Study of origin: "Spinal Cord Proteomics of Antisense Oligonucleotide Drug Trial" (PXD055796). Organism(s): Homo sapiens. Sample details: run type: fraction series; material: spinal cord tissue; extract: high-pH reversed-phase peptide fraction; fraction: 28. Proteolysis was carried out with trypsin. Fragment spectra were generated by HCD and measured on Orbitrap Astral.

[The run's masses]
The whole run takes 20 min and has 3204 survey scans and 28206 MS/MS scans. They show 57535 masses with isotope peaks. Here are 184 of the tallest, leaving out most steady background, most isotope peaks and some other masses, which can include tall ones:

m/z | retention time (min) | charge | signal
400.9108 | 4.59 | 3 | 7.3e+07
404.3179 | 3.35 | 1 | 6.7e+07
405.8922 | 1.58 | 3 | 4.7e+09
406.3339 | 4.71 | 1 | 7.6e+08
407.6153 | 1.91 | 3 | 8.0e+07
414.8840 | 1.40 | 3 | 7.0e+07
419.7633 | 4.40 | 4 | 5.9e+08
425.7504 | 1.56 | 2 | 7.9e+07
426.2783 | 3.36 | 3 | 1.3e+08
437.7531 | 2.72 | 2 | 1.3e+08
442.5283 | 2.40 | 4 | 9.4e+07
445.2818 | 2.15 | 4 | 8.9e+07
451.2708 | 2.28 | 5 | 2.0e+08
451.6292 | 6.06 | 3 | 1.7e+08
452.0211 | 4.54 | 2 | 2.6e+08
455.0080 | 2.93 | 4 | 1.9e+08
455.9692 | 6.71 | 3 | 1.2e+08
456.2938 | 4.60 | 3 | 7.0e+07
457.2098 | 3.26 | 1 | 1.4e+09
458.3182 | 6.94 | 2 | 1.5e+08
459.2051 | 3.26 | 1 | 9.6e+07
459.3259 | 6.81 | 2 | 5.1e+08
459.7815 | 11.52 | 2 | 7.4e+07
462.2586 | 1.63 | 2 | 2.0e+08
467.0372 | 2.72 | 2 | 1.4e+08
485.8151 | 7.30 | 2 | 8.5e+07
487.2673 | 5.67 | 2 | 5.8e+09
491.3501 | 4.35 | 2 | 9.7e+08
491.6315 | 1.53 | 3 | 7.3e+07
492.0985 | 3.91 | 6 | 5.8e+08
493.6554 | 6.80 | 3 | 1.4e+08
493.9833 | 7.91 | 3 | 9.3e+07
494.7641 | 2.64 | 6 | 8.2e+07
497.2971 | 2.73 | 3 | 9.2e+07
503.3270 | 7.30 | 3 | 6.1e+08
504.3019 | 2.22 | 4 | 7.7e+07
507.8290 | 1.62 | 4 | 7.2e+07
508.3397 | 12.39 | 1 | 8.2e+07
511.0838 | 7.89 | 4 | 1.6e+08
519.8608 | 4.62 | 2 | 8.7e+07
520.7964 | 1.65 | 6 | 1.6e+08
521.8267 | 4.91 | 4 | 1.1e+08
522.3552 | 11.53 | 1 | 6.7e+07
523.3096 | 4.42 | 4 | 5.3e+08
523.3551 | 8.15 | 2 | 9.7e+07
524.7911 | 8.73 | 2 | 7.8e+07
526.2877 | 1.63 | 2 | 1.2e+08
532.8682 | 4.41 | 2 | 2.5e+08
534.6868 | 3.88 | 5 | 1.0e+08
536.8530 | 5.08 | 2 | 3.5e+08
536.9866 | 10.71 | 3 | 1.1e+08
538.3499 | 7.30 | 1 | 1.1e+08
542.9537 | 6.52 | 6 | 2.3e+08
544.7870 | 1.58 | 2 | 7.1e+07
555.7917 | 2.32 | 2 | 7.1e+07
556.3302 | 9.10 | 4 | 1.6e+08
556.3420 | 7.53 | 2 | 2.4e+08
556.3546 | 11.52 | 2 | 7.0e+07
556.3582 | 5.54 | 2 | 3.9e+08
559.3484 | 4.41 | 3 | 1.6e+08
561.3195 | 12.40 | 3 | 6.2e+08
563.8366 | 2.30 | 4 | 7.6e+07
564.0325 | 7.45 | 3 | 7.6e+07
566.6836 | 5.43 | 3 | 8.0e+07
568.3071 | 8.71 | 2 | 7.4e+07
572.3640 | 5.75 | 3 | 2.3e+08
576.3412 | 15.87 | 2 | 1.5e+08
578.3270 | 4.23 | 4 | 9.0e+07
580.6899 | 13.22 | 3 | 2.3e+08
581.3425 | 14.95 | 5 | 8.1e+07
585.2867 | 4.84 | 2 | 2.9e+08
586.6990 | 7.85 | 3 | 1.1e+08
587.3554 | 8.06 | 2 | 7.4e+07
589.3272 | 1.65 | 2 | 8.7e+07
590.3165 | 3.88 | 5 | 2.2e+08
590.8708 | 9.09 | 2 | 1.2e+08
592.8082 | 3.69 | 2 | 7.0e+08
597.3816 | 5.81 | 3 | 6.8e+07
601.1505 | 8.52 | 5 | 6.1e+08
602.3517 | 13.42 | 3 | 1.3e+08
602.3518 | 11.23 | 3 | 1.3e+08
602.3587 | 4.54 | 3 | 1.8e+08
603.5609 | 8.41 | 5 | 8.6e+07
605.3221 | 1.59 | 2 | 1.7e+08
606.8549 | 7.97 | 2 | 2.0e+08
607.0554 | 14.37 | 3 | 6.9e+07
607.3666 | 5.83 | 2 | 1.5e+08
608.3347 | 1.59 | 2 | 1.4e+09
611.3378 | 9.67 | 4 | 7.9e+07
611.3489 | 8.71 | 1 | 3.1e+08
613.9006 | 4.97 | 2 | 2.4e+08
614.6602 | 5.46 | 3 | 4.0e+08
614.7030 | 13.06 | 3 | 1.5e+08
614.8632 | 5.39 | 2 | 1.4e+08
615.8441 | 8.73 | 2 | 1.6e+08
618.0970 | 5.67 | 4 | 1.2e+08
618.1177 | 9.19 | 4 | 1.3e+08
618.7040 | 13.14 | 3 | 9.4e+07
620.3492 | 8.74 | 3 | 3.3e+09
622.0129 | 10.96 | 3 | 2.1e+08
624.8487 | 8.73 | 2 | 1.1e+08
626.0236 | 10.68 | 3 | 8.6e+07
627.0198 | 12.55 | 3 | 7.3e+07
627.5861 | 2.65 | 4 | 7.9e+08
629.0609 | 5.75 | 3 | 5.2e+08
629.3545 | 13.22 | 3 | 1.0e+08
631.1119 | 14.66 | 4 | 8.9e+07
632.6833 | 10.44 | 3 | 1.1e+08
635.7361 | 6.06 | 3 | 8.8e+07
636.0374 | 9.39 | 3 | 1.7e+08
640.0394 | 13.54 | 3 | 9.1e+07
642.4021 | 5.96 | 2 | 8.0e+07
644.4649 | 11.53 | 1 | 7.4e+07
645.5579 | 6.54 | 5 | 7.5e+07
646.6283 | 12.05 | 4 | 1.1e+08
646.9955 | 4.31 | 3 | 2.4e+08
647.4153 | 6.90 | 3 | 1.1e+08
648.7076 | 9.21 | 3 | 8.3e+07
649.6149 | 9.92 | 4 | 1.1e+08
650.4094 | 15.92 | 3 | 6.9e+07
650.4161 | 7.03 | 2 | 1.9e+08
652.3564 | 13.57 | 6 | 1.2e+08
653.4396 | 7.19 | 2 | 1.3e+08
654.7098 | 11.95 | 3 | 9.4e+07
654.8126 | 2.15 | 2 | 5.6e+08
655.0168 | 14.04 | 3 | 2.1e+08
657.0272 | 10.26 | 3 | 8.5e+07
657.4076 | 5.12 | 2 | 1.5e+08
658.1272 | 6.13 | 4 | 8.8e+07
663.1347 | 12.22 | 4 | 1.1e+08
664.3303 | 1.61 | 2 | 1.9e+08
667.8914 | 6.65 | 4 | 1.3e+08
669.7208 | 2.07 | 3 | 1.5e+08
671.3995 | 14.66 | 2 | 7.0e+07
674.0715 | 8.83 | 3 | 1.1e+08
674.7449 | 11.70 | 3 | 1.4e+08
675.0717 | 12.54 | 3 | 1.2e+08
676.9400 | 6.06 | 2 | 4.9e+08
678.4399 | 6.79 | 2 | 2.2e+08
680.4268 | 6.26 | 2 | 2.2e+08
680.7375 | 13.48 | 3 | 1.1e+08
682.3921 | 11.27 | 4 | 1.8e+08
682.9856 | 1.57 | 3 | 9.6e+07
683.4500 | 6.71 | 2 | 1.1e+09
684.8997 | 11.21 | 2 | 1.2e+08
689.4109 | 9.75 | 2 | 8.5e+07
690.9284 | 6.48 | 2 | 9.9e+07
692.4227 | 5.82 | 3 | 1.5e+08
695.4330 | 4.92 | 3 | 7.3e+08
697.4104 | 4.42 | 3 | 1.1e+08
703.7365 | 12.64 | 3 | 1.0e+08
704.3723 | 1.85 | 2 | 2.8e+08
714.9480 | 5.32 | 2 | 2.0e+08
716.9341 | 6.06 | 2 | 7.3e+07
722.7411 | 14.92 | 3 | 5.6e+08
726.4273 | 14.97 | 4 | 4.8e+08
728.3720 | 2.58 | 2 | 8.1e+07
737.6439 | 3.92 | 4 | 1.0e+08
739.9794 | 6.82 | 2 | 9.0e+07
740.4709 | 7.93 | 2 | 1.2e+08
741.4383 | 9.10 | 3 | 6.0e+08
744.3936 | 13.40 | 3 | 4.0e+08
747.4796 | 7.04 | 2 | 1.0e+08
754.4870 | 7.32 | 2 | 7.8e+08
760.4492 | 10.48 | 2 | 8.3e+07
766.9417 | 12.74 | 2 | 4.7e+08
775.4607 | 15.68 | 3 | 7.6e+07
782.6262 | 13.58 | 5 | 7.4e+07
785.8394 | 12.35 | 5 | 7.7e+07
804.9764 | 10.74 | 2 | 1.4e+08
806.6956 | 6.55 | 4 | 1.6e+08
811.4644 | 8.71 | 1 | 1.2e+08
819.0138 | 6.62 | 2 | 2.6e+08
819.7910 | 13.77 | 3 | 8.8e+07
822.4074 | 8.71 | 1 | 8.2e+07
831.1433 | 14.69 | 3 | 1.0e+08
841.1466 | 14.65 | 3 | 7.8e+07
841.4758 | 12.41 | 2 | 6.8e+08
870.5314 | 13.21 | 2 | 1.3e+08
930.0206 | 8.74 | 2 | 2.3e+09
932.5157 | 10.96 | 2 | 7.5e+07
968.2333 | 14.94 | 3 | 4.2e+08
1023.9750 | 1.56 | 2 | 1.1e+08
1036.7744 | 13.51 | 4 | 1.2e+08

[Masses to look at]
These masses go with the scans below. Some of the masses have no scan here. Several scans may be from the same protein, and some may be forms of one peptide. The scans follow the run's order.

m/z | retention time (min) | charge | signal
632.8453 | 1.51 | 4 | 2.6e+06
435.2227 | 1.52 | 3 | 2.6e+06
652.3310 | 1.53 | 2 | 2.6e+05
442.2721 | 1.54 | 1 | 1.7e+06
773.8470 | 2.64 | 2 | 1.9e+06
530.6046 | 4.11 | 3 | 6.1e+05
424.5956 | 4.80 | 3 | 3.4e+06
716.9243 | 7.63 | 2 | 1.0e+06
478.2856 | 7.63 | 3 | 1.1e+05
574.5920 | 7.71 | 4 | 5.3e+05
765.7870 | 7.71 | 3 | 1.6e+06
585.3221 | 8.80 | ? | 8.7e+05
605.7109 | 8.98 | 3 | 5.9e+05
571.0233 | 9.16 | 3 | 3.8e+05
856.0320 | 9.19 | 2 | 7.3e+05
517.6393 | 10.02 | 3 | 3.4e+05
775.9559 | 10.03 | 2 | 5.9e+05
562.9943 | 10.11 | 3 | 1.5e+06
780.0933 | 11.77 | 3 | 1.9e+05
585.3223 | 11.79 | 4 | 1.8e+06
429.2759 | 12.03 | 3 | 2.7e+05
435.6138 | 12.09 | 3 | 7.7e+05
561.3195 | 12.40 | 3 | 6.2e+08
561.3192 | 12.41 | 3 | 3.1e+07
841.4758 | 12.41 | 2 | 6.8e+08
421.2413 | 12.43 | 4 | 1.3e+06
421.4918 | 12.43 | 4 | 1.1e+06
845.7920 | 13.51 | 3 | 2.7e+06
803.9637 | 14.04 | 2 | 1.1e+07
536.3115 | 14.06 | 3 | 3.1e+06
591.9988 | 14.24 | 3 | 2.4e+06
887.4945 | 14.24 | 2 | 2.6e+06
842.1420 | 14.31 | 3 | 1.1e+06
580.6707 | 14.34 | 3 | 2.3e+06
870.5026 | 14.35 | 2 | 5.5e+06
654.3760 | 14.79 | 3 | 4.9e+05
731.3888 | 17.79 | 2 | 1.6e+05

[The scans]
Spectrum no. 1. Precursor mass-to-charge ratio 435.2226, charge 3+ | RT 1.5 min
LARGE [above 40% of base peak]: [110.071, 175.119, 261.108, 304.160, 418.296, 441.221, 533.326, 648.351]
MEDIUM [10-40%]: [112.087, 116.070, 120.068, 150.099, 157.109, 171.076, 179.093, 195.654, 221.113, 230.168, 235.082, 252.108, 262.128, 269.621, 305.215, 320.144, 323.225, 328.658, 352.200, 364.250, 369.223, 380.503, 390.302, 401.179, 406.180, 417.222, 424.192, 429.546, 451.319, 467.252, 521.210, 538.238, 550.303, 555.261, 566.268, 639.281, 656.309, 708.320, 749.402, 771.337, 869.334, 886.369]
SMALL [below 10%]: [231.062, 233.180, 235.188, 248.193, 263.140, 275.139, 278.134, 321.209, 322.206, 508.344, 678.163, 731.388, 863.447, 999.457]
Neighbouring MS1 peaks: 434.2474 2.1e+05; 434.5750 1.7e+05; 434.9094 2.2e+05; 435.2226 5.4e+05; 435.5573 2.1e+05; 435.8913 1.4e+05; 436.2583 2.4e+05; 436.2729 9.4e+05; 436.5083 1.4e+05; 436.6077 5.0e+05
Call: [+304.2071]-LDDTNHER (99%)
Protein: 2',3'-cyclic-nucleotide 3'-phosphodiesterase (CNP, P09543)
Assignments:
175.119  y(1)
304.160  y(2)
441.221  y(3)
221.113  y(3) 2+
555.261  y(4)
278.134  y(4) 2+
656.309  y(5)
328.658  y(5) 2+
771.337  y(6)
886.369  y(7)
418.296  b(1)
533.326  b(2)
648.351  b(3)
749.402  b(4)
863.447  b(5)
157.109  y(1)-H2O
424.192  y(3)-NH3
538.238  y(4)-NH3
269.621  y(4)-NH3 2+
639.281  y(5)-NH3
320.144  y(5)-NH3 2+
869.334  y(7)-NH3
731.388  b(4)-H2O
390.302  a(1)
429.546  prec-NH3 3+
231.062  internal DD
252.108  internal NH
110.071  immonium H
112.087  immonium R-NH3
305.215  intact tag

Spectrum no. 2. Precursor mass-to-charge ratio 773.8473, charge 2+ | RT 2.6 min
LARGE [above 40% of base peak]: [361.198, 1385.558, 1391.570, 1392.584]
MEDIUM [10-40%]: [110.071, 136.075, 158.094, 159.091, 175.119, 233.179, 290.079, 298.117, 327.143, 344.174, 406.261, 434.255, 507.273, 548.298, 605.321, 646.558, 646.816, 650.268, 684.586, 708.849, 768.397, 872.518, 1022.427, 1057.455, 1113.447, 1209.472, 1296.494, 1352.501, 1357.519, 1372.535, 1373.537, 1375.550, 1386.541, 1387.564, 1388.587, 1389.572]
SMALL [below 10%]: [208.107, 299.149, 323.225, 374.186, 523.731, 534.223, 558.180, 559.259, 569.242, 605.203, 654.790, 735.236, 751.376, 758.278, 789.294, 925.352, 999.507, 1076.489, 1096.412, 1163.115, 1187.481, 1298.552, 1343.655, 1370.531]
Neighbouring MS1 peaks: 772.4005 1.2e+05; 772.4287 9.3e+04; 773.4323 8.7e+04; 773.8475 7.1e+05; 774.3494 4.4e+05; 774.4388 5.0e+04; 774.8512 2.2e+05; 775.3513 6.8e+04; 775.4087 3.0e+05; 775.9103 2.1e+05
Call: [+304.2071]-ENGYEC[+57.0215]EWR (99%)
Protein: von Willebrand factor (VWF, P04275)
Assignments:
175.119  y(1)
361.198  y(2)
650.268  y(4)
1113.447  y(8)
434.255  b(1)
548.298  b(2)
605.321  b(3)
1057.455  b(6)
158.094  y(1)-NH3
344.174  y(2)-NH3
925.352  y(6)-NH3
1096.412  y(8)-NH3
406.261  a(1)
605.203  internal EC[+57.0215]EW
136.075  immonium Y
159.091  immonium W

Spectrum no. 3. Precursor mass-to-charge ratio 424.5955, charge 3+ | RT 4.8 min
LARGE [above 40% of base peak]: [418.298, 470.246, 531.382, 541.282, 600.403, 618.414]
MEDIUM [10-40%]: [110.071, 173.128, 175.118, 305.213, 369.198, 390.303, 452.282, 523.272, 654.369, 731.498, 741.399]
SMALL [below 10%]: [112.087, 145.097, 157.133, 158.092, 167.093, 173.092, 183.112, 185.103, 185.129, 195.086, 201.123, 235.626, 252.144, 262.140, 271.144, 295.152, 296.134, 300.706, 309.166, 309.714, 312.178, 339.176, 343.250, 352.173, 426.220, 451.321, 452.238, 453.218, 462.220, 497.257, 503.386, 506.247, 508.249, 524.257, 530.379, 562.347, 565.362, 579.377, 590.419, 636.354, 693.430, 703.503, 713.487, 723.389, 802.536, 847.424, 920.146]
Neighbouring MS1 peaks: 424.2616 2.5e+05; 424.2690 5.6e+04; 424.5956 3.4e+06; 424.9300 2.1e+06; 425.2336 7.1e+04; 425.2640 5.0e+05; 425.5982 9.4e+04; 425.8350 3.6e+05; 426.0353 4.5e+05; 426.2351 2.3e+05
Call: [+304.2071]-LISLATGHR (99%)
Protein: Annexin A6 (ANXA6, P08133)
Assignments:
175.118  y(1)
312.178  y(2)
369.198  y(3)
185.103  y(3) 2+
470.246  y(4)
235.626  y(4) 2+
541.282  y(5)
271.144  y(5) 2+
654.369  y(6)
741.399  y(7)
418.298  b(1)
531.382  b(2)
618.414  b(3)
731.498  b(4)
802.536  b(5)
158.092  y(1)-NH3
295.152  y(2)-NH3
352.173  y(3)-NH3
452.238  y(4)-H2O
453.218  y(4)-NH3
523.272  y(5)-H2O
524.257  y(5)-NH3
262.140  y(5)-H2O 2+
636.354  y(6)-H2O
723.389  y(7)-H2O
600.403  b(3)-H2O
713.487  b(4)-H2O
390.303  a(1)
503.386  a(2)
590.419  a(3)
703.503  a(4)
145.097  internal AT-CO
157.133  internal LA-CO
167.093  internal GH-CO
173.092  internal AT
173.128  internal IS-CO
183.112  internal IS-H2O
185.129  internal LA
195.086  internal GH
201.123  internal IS
296.134  internal TGH
110.071  immonium H
112.087  immonium R-NH3
305.213  intact tag

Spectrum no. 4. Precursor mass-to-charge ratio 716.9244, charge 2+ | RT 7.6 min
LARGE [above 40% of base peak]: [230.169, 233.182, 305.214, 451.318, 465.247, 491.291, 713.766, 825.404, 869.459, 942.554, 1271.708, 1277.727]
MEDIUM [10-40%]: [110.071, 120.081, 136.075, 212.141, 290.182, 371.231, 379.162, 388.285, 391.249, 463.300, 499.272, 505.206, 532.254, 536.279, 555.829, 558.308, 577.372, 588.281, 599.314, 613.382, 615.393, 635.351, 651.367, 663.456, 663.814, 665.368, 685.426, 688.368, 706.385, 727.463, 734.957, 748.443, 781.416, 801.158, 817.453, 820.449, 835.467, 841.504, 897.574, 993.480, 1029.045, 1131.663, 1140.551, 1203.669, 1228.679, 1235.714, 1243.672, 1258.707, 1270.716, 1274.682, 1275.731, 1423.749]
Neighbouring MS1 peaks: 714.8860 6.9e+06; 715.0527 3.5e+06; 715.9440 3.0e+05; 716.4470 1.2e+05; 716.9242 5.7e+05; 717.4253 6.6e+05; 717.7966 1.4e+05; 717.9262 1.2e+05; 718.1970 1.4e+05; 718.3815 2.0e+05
Call: [+304.2071]-C[+57.0215]AVLSFK[+304.2071] (98%)
Protein: Protein polybromo-1 (PBRM1, Q86U86)
Assignments:
451.318  y(1)
685.426  y(3)
897.574  y(5)
465.247  b(1)
536.279  b(2)
635.351  b(3)
748.443  b(4)
835.467  b(5)
391.249  y(4)-NH3 2+
817.453  b(5)-H2O
371.231  internal AVLS
120.081  immonium F
305.214  intact tag

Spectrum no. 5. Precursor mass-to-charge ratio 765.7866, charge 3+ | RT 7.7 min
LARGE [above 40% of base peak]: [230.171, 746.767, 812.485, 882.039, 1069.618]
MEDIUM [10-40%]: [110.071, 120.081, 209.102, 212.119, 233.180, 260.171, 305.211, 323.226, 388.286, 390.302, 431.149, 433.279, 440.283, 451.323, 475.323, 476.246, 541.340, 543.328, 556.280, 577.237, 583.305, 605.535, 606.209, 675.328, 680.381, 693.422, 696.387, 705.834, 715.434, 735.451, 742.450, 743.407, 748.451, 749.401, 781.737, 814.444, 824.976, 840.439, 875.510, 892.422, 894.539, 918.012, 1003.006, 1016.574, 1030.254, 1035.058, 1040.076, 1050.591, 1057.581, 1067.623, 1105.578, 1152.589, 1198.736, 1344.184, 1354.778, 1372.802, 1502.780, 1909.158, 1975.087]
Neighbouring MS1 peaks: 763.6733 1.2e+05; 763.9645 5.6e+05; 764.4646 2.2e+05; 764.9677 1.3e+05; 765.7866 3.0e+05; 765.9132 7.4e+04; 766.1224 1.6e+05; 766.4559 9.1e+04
Call: [+304.2071]-YDLQNLK[+304.2071]PYTK[+304.2071] (98%)
Protein: Receptor-type tyrosine-protein phosphatase C (PTPRC, P08575)
Assignments:
451.323  y(1)
715.434  y(3)
812.485  y(4)
583.305  b(2)
696.387  b(3)
742.450  b(7) 2+
440.283  a(1)

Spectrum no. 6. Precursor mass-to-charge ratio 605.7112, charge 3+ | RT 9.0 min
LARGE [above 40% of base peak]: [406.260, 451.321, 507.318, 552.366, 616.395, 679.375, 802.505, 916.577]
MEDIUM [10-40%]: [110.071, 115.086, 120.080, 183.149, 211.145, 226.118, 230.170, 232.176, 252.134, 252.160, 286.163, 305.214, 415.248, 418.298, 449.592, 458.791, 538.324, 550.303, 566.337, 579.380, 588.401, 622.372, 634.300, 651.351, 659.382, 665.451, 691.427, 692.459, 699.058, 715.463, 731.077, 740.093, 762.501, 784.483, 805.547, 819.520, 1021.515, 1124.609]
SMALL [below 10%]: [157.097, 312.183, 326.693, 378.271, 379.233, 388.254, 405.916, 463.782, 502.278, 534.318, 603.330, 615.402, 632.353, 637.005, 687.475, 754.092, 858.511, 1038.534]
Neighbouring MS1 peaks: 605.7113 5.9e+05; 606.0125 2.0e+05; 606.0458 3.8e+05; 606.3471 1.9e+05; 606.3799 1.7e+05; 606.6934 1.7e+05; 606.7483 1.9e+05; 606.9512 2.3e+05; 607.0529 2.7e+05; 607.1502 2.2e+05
Call: [+304.2071]-TPLVSPPGPLTK[+304.2071] (99%)
Protein: WAS/WASL-interacting protein family member 3 (WIPF3, A6NGB9)
Assignments:
451.321  y(1)
552.366  y(2)
665.451  y(3)
762.501  y(4)
819.520  y(5)
916.577  y(6)
458.791  y(6) 2+
507.318  y(7) 2+
406.260  b(1)
616.395  b(3)
715.463  b(4)
802.505  b(5)
784.483  b(5)-H2O
378.271  a(1)
588.401  a(3)
183.149  internal PL-CO
211.145  internal PL
252.134  internal PPG
305.214  intact tag

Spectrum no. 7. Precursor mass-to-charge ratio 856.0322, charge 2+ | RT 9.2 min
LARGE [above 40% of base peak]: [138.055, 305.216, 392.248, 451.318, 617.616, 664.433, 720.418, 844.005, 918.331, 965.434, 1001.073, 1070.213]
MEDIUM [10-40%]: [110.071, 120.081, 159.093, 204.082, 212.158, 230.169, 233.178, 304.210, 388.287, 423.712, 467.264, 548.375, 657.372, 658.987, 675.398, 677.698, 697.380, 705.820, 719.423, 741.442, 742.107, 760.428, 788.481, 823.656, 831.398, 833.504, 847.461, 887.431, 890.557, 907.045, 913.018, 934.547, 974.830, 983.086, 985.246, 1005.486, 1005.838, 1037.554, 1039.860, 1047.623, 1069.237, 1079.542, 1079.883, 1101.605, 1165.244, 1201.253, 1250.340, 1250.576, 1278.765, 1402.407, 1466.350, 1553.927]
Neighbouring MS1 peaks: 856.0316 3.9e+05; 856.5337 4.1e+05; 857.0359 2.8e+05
Call: [+304.2071]-SLNTLTLNVK[+304.2071] (99%)
Protein: Flotillin-1 (FLOT1, O75955)
Assignments:
451.318  y(1)
664.433  y(3)
392.248  b(1)
720.418  b(4)
833.504  b(5)
934.547  b(6)
1047.623  b(7)
305.216  intact tag

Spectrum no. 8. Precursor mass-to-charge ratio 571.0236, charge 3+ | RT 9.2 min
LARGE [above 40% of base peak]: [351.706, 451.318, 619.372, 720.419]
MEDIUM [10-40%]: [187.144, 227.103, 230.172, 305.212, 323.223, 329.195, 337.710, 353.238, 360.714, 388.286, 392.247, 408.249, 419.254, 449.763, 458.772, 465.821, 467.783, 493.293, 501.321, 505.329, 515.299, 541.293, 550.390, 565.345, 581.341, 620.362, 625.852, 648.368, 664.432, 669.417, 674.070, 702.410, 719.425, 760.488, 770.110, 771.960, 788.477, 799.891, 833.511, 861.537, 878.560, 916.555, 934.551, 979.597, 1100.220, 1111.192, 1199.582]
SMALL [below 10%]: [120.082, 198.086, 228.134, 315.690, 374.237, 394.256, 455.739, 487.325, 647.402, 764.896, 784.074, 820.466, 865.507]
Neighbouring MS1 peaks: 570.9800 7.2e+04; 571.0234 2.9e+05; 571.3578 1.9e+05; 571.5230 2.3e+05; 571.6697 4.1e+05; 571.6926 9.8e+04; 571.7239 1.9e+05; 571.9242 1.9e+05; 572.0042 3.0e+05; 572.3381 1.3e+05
The same neutral mass as scan 7, at another charge and at about the same time. The peaks in common include scan 7's b(1), b(4), b(5), b(6), y(1) and y(3).
Call: [+304.2071]-SLNTLTLNVK[+304.2071] (99%)
Protein: Flotillin-1 (FLOT1, O75955)
Assignments:
451.318  y(1)
550.390  y(2)
664.432  y(3)
878.560  y(5)
392.247  b(1)
505.329  b(2)
619.372  b(3)
720.419  b(4)
833.511  b(5)
934.551  b(6)
647.402  y(3)-NH3
760.488  y(4)-NH3
861.537  y(5)-NH3
702.410  b(4)-H2O
565.345  prec-NH3 3+
305.212  intact tag

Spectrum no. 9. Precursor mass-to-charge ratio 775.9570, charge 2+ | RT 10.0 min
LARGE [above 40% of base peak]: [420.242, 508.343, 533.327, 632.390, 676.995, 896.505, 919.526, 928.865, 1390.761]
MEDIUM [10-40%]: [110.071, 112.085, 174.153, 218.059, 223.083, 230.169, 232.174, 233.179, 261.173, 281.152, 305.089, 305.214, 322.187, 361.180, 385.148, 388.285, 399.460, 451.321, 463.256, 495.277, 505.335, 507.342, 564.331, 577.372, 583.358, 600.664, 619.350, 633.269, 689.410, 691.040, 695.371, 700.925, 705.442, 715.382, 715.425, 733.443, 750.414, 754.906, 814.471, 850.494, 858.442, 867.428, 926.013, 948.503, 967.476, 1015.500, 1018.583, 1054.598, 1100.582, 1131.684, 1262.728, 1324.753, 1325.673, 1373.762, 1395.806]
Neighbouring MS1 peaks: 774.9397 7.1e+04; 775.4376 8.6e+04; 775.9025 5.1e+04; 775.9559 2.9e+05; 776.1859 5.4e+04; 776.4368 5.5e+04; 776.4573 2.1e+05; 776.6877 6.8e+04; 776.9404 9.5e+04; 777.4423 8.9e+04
Call: [+304.2071]-DLVTYFGK[+304.2071] (99%)
Protein: 2',3'-cyclic-nucleotide 3'-phosphodiesterase (CNP, P09543)
Assignments:
451.321  y(1)
508.343  y(2)
919.526  y(5)
1018.583  y(6)
1131.684  y(7)
420.242  b(1)
533.327  b(2)
632.390  b(3)
733.443  b(4)
896.505  b(5)
1100.582  b(7)
715.425  b(4)-H2O
505.335  a(2)
305.214  intact tag

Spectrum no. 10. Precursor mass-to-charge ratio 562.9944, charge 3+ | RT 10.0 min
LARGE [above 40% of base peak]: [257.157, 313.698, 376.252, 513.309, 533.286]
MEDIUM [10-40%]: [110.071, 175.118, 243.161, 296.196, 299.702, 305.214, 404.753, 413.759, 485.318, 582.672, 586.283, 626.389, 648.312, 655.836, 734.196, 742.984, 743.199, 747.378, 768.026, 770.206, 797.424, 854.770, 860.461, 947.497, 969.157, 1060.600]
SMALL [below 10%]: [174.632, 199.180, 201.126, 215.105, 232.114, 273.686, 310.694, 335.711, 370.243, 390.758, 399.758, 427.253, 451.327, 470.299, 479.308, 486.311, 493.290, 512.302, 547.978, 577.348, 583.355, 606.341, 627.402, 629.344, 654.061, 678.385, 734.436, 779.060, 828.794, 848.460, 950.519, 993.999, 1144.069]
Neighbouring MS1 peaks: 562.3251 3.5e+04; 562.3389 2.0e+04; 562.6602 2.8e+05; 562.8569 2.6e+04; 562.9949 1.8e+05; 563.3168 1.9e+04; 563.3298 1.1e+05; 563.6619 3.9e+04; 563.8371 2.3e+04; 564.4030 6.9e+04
Call: [+304.2071]-AHLLSLVDVMQR at M+1 (99%)
Protein: von Willebrand factor (VWF, P04275)
Assignments:
175.118  y(1)
533.286  y(4)
648.312  y(5)
747.378  y(6)
860.461  y(7)
947.497  y(8)
376.252  b(1)
513.309  b(2)
257.157  b(2) 2+
626.389  b(3)
313.698  b(3) 2+
370.243  b(4) 2+
413.759  b(5) 2+
470.299  b(6) 2+
577.348  b(8) 2+
404.753  b(5)-H2O 2+
485.318  a(2)
427.253  internal LVDV
110.071  immonium H
305.214  intact tag

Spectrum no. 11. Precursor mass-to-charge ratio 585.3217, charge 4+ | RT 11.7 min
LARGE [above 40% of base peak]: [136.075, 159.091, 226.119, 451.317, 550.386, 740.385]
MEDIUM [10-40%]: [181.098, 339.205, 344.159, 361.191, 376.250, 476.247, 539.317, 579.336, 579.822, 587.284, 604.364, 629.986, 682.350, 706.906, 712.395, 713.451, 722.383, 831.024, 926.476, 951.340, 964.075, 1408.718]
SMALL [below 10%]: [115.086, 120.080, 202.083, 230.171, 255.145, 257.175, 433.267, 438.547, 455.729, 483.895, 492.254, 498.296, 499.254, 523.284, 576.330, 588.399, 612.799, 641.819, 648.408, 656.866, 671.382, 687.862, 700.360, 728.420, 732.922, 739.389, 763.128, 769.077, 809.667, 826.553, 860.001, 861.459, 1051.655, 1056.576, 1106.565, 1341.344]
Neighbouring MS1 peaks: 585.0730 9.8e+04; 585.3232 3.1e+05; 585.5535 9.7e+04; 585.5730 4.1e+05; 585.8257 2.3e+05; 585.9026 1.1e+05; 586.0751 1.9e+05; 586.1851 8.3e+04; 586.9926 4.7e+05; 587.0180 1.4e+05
Call: [+304.2071]-AYSNWPTYPQLYVK[+304.2071] (99%)
Protein: Glutaredoxin-3 (GLRX3, O76003)
Assignments:
451.317  y(1)
550.386  y(2)
713.451  y(3)
1051.655  y(6)
706.906  y(9) 2+
376.250  b(1)
539.317  b(2)
740.385  b(4)
926.476  b(5)
722.383  b(4)-H2O
1106.565  b(7)-H2O
712.395  a(4)
202.083  internal SN
226.119  internal PQ
587.284  internal PTYPQ
700.360  internal PTYPQL
136.075  immonium Y
159.091  immonium W

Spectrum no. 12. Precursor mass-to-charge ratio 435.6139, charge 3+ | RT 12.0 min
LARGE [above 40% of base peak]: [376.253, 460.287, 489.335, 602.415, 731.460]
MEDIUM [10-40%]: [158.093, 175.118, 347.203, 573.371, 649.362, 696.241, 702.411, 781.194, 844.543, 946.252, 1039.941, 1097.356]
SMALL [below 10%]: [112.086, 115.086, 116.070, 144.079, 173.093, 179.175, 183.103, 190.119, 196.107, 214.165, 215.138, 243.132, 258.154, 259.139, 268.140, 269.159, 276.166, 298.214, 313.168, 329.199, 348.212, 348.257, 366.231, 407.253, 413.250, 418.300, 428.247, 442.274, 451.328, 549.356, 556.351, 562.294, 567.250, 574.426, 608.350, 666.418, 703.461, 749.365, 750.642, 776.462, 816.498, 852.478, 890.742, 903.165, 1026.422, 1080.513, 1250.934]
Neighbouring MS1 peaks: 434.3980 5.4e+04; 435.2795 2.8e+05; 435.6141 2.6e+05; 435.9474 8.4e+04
Call: [+304.2071]-ALIEILATR at M+1 (99%)
Protein: Annexin A6 (ANXA6, P08133)
Assignments:
175.118  y(1)
276.166  y(2)
347.203  y(3)
460.287  y(4)
573.371  y(5)
702.411  y(6)
376.253  b(1)
489.335  b(2)
602.415  b(3)
731.460  b(4)
844.543  b(5)
158.093  y(1)-NH3
258.154  y(2)-H2O
259.139  y(2)-NH3
442.274  y(4)-H2O
348.257  a(1)
574.426  a(3)
703.461  a(4)
173.093  internal AT
215.138  internal IE-CO
243.132  internal IE
298.214  internal ILA
112.086  immonium R-NH3

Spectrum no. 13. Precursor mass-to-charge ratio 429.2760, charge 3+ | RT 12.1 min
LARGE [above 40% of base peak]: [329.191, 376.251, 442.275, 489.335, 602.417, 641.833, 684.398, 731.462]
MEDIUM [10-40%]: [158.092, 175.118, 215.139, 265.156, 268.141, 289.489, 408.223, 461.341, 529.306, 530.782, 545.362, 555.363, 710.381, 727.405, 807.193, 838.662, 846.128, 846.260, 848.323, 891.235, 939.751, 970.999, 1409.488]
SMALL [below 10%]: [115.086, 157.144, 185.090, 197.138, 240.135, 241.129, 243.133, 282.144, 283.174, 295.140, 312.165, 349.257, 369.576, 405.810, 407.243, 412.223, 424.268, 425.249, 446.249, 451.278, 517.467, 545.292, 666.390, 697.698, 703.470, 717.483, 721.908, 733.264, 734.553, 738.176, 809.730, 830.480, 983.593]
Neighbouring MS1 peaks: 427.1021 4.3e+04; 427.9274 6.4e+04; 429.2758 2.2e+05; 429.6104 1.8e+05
Call: [+304.2071]-ALIEILAT[-18.0106]R (90%)
Protein: Annexin A6 (ANXA6, P08133)
Assignments:
175.118  y(1)
329.191  y(3)
442.275  y(4)
555.363  y(5)
684.398  y(6)
376.251  b(1)
489.335  b(2)
602.417  b(3)
731.462  b(4)
158.092  y(1)-NH3
241.129  y(2)-NH3
312.165  y(3)-NH3
424.268  y(4)-H2O
425.249  y(4)-NH3
666.390  y(6)-H2O
461.341  a(2)
215.139  internal IE-CO
243.133  internal IE

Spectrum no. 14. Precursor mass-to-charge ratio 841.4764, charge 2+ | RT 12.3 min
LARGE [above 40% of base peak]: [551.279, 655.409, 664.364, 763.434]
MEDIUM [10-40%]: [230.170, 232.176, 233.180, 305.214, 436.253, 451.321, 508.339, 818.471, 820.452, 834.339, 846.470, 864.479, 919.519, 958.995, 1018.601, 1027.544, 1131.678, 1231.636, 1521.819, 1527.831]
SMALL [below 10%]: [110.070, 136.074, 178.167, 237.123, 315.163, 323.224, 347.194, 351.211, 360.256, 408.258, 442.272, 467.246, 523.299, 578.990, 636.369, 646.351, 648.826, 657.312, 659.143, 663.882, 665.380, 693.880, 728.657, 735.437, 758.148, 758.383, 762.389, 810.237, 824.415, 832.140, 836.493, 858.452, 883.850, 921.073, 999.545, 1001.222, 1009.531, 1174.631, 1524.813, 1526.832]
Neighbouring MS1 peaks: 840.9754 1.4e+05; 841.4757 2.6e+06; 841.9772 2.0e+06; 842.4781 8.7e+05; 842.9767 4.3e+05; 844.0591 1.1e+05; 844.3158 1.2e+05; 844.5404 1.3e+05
Relative to scan 9, this peptide measures about 131.04 Da heavier. The peaks in common include scan 9's y(1), y(2), y(5), y(6) and y(7). Moved by the same mass: scan 9's b(1) to 551.279 (b(2) here), b(2) to 664.364 (b(3) here), b(3) to 763.434 (b(4) here), b(4) to 864.479 (b(5) here), b(5) to 1027.544 (b(6) here).
Call: [+304.2071]-MDLVTYFGK[+304.2071] (99%)
Protein: 2',3'-cyclic-nucleotide 3'-phosphodiesterase (CNP, P09543)
Assignments:
451.321  y(1)
508.339  y(2)
655.409  y(3)
818.471  y(4)
919.519  y(5)
1018.601  y(6)
1131.678  y(7)
436.253  b(1)
551.279  b(2)
664.364  b(3)
763.434  b(4)
864.479  b(5)
1027.544  b(6)
1231.636  b(8)
646.351  b(3)-H2O
846.470  b(5)-H2O
1009.531  b(6)-H2O
408.258  a(1)
636.369  a(3)
735.437  a(4)
999.545  a(6)
136.074  immonium Y
305.214  intact tag

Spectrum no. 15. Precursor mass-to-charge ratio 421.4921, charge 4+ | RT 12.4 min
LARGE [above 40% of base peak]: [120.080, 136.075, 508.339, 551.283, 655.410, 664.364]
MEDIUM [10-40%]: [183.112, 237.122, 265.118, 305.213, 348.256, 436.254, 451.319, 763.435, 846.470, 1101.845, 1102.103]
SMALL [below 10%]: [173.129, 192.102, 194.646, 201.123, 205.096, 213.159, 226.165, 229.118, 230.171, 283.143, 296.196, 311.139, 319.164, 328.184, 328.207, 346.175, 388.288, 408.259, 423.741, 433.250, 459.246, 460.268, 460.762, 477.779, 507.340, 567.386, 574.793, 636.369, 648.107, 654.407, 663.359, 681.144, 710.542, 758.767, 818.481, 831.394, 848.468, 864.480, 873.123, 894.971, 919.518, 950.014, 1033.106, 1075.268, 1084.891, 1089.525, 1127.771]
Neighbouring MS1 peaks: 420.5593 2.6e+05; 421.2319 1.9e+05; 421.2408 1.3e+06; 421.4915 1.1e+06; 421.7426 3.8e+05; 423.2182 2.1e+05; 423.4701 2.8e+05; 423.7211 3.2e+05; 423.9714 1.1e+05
Call: [+304.2071]-MDLVTYFGK[+304.2071] at M+1 (99%)
Protein: 2',3'-cyclic-nucleotide 3'-phosphodiesterase (CNP, P09543)
Assignments:
451.319  y(1)
226.165  y(1) 2+
508.339  y(2)
655.410  y(3)
328.207  y(3) 2+
818.481  y(4)
919.518  y(5)
460.268  y(5) 2+
436.254  b(1)
551.283  b(2)
664.364  b(3)
763.435  b(4)
864.480  b(5)
846.470  b(5)-H2O
408.259  a(1)
636.369  a(3)
173.129  internal VT-CO
183.112  internal VT-H2O
201.123  internal VT
205.096  internal FG
213.159  internal LV
229.118  internal DL
237.122  internal TY-CO
265.118  internal TY
283.143  internal YF-CO
311.139  internal YF
328.184  internal DLV
120.080  immonium F
136.075  immonium Y
305.213  intact tag

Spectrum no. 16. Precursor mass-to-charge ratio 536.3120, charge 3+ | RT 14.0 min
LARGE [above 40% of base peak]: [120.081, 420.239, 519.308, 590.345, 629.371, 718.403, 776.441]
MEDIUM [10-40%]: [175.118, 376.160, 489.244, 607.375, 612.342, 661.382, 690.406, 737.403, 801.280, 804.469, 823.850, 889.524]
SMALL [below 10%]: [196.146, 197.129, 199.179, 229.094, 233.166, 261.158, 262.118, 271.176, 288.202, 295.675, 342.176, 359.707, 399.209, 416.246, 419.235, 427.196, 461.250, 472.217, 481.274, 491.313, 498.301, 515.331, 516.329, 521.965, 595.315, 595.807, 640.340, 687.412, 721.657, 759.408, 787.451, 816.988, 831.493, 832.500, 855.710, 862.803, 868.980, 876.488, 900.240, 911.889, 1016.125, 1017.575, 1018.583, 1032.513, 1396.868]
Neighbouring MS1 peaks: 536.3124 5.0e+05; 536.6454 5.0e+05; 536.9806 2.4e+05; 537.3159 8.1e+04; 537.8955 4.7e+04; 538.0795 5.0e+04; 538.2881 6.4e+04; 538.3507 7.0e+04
Call: [+304.2071]-DVAQIFNNILR (99%)
Protein: Calcium-binding protein 39 (CAB39, Q9Y376)
Assignments:
175.118  y(1)
288.202  y(2)
515.331  y(4)
629.371  y(5)
776.441  y(6)
889.524  y(7)
1017.575  y(8)
420.239  b(1)
519.308  b(2)
590.345  b(3)
718.403  b(4)
831.493  b(5)
271.176  y(2)-NH3
498.301  y(4)-NH3
612.342  y(5)-NH3
759.408  y(6)-NH3
491.313  a(2)
690.406  a(4)
229.094  internal NN
233.166  internal IF-CO
261.158  internal IF
262.118  internal FN
342.176  internal NNI
376.160  internal FNN
489.244  internal IFNN
120.081  immonium F

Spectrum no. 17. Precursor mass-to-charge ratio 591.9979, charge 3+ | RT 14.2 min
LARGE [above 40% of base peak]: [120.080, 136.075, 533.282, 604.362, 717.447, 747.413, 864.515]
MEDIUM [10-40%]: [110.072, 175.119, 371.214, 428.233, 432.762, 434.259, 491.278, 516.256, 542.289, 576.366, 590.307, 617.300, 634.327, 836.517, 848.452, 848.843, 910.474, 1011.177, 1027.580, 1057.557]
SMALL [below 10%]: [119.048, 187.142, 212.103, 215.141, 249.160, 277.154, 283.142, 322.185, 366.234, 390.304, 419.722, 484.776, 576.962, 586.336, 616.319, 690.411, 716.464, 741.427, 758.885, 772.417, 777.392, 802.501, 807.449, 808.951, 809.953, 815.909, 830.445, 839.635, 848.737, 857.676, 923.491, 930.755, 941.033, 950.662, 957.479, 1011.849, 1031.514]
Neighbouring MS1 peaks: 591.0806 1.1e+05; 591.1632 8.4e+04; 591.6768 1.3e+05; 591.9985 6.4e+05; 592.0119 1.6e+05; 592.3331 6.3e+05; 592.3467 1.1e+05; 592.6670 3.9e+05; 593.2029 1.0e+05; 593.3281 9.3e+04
Call: [+304.2071]-EGILFYITPNFR (99%)
Protein: Sodium- and chloride-dependent GABA transporter 1 (SLC6A1, P30531)
Assignments:
175.119  y(1)
322.185  y(2)
533.282  y(4)
634.327  y(5)
747.413  y(6)
910.474  y(7)
1057.557  y(8)
434.259  b(1)
491.278  b(2)
604.362  b(3)
717.447  b(4)
864.515  b(5)
1027.580  b(6)
516.256  y(4)-NH3
616.319  y(5)-H2O
617.300  y(5)-NH3
576.366  a(3)
836.517  a(5)
187.142  internal IT-CO
212.103  internal PN
215.141  internal IT
249.160  internal YI-CO
277.154  internal YI
120.080  immonium F
136.075  immonium Y

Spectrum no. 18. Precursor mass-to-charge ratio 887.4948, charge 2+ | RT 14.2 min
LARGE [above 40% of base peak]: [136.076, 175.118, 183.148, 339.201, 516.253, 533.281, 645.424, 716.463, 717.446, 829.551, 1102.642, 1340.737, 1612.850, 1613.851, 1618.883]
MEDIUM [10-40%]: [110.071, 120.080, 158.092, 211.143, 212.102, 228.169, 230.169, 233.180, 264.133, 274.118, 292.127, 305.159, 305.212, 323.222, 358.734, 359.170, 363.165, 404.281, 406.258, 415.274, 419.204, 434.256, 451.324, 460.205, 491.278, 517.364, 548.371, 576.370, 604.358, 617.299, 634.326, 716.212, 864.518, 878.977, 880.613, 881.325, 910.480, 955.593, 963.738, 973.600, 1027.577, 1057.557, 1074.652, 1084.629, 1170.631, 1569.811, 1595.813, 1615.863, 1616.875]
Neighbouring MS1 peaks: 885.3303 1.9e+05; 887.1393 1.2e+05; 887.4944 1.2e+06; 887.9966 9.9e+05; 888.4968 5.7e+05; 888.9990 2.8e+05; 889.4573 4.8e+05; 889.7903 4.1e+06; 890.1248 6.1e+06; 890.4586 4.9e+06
Same neutral mass as scan 17, in a different charge state and at about the same time. The peaks in common include that scan's b(4), b(5), b(6), y(1), y(4), y(5), y(7) and y(8).
Call: [+304.2071]-EGILFYITPNFR (99%)
Protein: Sodium- and chloride-dependent GABA transporter 1 (SLC6A1, P30531)
Assignments:
175.118  y(1)
533.281  y(4)
634.326  y(5)
910.480  y(7)
1057.557  y(8)
1170.631  y(9)
1340.737  y(11)
434.256  b(1)
491.278  b(2)
604.358  b(3)
717.446  b(4)
864.518  b(5)
1027.577  b(6)
158.092  y(1)-NH3
305.159  y(2)-NH3
419.204  y(3)-NH3
516.253  y(4)-NH3
617.299  y(5)-NH3
406.258  a(1)
576.370  a(3)
878.977  prec-NH3 2+
359.170  internal PNF
120.080  immonium F
136.076  immonium Y
305.212  intact tag

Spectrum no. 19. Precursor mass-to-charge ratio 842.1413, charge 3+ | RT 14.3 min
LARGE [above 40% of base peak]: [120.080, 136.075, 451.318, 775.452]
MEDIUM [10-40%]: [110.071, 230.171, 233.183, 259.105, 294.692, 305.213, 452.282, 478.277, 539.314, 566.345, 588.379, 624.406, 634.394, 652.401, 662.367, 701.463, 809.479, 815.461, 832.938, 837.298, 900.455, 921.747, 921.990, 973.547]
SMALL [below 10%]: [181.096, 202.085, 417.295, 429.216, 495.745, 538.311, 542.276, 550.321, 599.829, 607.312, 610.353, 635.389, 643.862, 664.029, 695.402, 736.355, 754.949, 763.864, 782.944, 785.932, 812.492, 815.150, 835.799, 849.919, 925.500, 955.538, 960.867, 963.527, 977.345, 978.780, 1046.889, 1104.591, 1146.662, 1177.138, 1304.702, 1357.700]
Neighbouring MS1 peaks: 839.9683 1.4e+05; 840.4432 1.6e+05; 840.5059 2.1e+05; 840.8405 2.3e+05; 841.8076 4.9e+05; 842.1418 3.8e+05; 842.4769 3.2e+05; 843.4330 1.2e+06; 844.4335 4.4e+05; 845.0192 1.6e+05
Call: [+304.2071]-IEDLPTMVTLGNSFLHK[+304.2071] at M+1 (99%)
Protein: von Willebrand factor (VWF, P04275)
Assignments:
451.318  y(1)
588.379  y(2)
294.692  y(2) 2+
701.463  y(3)
610.353  y(8) 2+
662.367  b(3)
775.452  b(4)
973.547  b(6)
1104.591  b(7)
1304.702  b(9)
955.538  b(6)-H2O
835.799  prec-H2O 3+
259.105  internal GNS
429.216  internal PTMV
110.071  immonium H
120.080  immonium F
305.213  intact tag

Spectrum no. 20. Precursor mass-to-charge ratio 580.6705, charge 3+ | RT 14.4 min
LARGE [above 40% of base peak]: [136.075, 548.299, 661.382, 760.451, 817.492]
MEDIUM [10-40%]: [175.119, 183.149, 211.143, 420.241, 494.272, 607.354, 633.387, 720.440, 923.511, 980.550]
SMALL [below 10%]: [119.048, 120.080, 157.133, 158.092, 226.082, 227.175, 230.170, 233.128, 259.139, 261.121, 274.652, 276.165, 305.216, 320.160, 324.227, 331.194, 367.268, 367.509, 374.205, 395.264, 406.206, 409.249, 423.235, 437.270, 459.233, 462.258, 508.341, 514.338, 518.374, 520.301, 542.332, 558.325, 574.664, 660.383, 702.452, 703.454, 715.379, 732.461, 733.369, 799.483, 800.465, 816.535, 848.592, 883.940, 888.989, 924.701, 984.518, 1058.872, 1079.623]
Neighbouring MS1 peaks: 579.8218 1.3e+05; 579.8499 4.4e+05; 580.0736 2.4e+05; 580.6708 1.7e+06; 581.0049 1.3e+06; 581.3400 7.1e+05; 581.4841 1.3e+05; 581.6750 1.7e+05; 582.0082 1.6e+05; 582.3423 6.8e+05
Call: [+304.2071]-DQLVYPLLAFTR (99%)
Protein: F-box only protein 7 (FBXO7, Q9Y3I1)
Assignments:
175.119  y(1)
276.165  y(2)
423.235  y(3)
494.272  y(4)
607.354  y(5)
720.440  y(6)
817.492  y(7)
409.249  y(7) 2+
980.550  y(8)
1079.623  y(9)
420.241  b(1)
548.299  b(2)
661.382  b(3)
760.451  b(4)
923.511  b(5)
158.092  y(1)-NH3
259.139  y(2)-NH3
406.206  y(3)-NH3
799.483  y(7)-H2O
800.465  y(7)-NH3
520.301  a(2)
633.387  a(3)
732.461  a(4)
574.664  prec-H2O 3+
183.149  internal PL-CO
211.143  internal PL
227.175  internal LL
233.128  internal YP-CO
261.121  internal YP
320.160  internal AFT
324.227  internal PLL
374.205  internal YPL
395.264  internal PLLA
542.332  internal PLLAF
120.080  immonium F
136.075  immonium Y
305.216  intact tag

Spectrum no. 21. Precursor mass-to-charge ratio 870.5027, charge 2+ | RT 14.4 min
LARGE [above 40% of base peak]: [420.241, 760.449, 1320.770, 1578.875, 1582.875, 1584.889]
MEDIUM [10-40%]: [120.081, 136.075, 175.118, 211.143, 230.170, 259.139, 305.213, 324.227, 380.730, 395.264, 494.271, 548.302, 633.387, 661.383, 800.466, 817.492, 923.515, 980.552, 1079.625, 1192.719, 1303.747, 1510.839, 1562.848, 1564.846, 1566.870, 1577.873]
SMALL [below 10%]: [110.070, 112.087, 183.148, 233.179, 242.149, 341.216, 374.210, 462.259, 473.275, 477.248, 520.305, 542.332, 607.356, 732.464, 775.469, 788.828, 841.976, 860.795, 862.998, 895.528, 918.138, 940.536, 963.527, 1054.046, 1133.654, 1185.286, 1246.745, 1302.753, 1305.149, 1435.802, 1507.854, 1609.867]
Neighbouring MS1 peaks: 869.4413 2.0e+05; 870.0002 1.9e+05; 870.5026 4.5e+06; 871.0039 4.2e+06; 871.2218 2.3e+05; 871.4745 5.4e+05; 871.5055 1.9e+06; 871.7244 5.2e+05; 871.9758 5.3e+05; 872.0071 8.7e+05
The same neutral mass as scan 20, at another charge and at about the same time. Recurring here: that scan's b(4), b(5), y(1), y(4), y(5), y(7), y(8) and y(9).
Call: [+304.2071]-DQLVYPLLAFTR (99%)
Protein: F-box only protein 7 (FBXO7, Q9Y3I1)
Assignments:
175.118  y(1)
494.271  y(4)
607.356  y(5)
817.492  y(7)
980.552  y(8)
1079.625  y(9)
1192.719  y(10)
1320.770  y(11)
420.241  b(1)
548.302  b(2)
661.383  b(3)
760.449  b(4)
923.515  b(5)
1133.654  b(7)
1246.745  b(8)
259.139  y(2)-NH3
477.248  y(4)-NH3
800.466  y(7)-NH3
963.527  y(8)-NH3
1302.753  y(11)-H2O
1303.747  y(11)-NH3
520.305  a(2)
633.387  a(3)
183.148  internal PL-CO
211.143  internal PL
242.149  internal QL
324.227  internal PLL
341.216  internal QLV
374.210  internal YPL
395.264  internal PLLA
473.275  internal LVYP
542.332  internal PLLAF
112.087  immonium R-NH3
120.081  immonium F
136.075  immonium Y
305.213  intact tag

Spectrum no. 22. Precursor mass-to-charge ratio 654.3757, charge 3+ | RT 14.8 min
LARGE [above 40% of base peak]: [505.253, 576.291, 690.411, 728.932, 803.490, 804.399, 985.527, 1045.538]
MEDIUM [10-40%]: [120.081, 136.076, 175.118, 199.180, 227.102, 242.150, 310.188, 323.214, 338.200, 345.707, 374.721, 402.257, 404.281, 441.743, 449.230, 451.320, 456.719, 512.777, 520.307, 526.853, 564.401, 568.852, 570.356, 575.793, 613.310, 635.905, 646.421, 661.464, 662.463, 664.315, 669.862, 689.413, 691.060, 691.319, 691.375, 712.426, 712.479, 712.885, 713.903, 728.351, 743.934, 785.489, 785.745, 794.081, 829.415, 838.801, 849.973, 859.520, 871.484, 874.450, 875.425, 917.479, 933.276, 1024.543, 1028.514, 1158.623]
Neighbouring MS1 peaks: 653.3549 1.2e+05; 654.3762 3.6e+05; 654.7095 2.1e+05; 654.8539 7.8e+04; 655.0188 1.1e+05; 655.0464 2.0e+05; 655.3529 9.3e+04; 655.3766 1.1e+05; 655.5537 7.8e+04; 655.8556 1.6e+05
Call: [+304.2071]-NTVALLQLLDAGC[+57.0215]LR (99%)
Protein: Leucine-rich repeat-containing protein 14 (LRRC14, Q15048)
Assignments:
175.118  y(1)
505.253  y(4)
576.291  y(5)
691.319  y(6)
804.399  y(7)
917.479  y(8)
1045.538  y(9)
1158.623  y(10)
520.307  b(2)
690.411  b(4)
803.490  b(5)
1028.514  y(9)-NH3
785.489  b(5)-H2O

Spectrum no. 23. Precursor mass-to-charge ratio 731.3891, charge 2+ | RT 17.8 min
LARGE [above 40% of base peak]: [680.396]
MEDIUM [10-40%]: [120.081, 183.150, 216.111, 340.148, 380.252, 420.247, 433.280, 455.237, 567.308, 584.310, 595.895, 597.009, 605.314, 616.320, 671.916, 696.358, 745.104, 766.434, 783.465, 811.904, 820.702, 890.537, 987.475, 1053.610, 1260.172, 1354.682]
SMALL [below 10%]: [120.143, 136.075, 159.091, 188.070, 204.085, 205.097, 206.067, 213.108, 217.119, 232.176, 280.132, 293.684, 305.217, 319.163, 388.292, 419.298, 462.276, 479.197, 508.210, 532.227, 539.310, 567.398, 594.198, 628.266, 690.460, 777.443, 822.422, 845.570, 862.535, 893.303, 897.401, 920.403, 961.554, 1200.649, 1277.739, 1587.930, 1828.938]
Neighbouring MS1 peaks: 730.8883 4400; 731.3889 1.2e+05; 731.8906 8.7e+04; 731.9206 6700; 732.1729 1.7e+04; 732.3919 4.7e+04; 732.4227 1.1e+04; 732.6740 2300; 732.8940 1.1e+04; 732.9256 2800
Call: [+304.2071]-DFLPLYFGW (99%)
Protein: 2',3'-cyclic-nucleotide 3'-phosphodiesterase (CNP, P09543)
Assignments:
205.097  y(1)
420.247  b(1)
567.308  b(2)
680.396  b(3)
777.443  b(4)
890.537  b(5)
1053.610  b(6)
1200.649  b(7)
539.310  a(2)
862.535  a(5)
120.081  immonium F
136.075  immonium Y
159.091  immonium W
305.217  intact tag

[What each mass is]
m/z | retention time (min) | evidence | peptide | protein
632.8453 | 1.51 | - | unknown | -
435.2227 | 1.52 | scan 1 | [+304.2071]-LDDTNHER | CNP
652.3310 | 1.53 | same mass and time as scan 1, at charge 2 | [+304.2071]-LDDTNHER | CNP
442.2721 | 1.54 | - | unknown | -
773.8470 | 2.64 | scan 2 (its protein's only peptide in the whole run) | [+304.2071]-ENGYEC[+57.0215]EWR | VWF (rests on one peptide)
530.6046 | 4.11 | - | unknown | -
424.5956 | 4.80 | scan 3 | [+304.2071]-LISLATGHR | ANXA6
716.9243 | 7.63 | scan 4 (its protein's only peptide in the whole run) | [+304.2071]-C[+57.0215]AVLSFK[+304.2071] | PBRM1 (rests on one peptide)
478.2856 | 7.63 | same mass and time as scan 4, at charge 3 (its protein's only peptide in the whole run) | [+304.2071]-C[+57.0215]AVLSFK[+304.2071] | PBRM1 (rests on one peptide)
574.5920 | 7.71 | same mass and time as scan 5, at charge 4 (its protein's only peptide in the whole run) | [+304.2071]-YDLQNLK[+304.2071]PYTK[+304.2071] | PTPRC (rests on one peptide)
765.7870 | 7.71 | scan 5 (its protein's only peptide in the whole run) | [+304.2071]-YDLQNLK[+304.2071]PYTK[+304.2071] | PTPRC (rests on one peptide)
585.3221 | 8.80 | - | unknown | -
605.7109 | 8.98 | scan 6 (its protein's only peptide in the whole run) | [+304.2071]-TPLVSPPGPLTK[+304.2071] | WIPF3 (rests on one peptide)
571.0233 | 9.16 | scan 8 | [+304.2071]-SLNTLTLNVK[+304.2071] | FLOT1
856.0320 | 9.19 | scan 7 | [+304.2071]-SLNTLTLNVK[+304.2071] | FLOT1
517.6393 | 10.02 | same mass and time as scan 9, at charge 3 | [+304.2071]-DLVTYFGK[+304.2071] | CNP
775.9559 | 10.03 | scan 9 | [+304.2071]-DLVTYFGK[+304.2071] | CNP
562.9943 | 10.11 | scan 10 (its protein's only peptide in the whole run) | [+304.2071]-AHLLSLVDVMQR at M+1 | VWF (rests on one peptide)
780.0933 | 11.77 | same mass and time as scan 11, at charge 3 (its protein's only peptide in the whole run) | [+304.2071]-AYSNWPTYPQLYVK[+304.2071] | GLRX3 (rests on one peptide)
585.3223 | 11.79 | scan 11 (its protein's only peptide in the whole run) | [+304.2071]-AYSNWPTYPQLYVK[+304.2071] | GLRX3 (rests on one peptide)
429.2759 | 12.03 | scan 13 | [+304.2071]-ALIEILAT[-18.0106]R | ANXA6
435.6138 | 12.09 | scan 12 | [+304.2071]-ALIEILATR at M+1 | ANXA6
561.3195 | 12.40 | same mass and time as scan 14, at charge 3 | [+304.2071]-MDLVTYFGK[+304.2071] | CNP
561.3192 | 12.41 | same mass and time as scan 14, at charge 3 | [+304.2071]-MDLVTYFGK[+304.2071] | CNP
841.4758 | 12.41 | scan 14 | [+304.2071]-MDLVTYFGK[+304.2071] | CNP
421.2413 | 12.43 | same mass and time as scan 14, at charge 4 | [+304.2071]-MDLVTYFGK[+304.2071] | CNP
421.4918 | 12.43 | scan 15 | [+304.2071]-MDLVTYFGK[+304.2071] at M+1 | CNP
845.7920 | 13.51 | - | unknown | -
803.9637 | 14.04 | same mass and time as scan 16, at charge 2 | [+304.2071]-DVAQIFNNILR | CAB39
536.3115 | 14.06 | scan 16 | [+304.2071]-DVAQIFNNILR | CAB39
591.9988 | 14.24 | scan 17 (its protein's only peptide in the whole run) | [+304.2071]-EGILFYITPNFR | SLC6A1 (rests on one peptide)
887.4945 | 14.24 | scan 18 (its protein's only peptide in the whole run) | [+304.2071]-EGILFYITPNFR | SLC6A1 (rests on one peptide)
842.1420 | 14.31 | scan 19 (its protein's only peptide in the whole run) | [+304.2071]-IEDLPTMVTLGNSFLHK[+304.2071] at M+1 | VWF (rests on one peptide)
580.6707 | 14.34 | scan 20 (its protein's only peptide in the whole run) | [+304.2071]-DQLVYPLLAFTR | FBXO7 (rests on one peptide)
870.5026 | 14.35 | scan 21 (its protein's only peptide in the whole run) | [+304.2071]-DQLVYPLLAFTR | FBXO7 (rests on one peptide)
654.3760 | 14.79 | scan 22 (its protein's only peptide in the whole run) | [+304.2071]-NTVALLQLLDAGC[+57.0215]LR | LRRC14 (rests on one peptide)
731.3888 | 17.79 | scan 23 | [+304.2071]-DFLPLYFGW | CNP

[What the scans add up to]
- Scans 1, 9, 14, 15 and 23: 4 peptides of 2',3'-cyclic-nucleotide 3'-phosphodiesterase (CNP, P09543). These scans cover residues 121-128, 184-192 and 236-244 of its 421 residues.
- Scans 2, 10 and 19: 3 peptides of von Willebrand factor (VWF, P04275). These scans cover residues 1137-1145, 1752-1763 and 1854-1870 of its 2813 residues.
- Scans 3, 12 and 13: 2 peptides of Annexin A6 (ANXA6, P08133). These scans cover residues 457-465 and 501-509 of its 673 residues.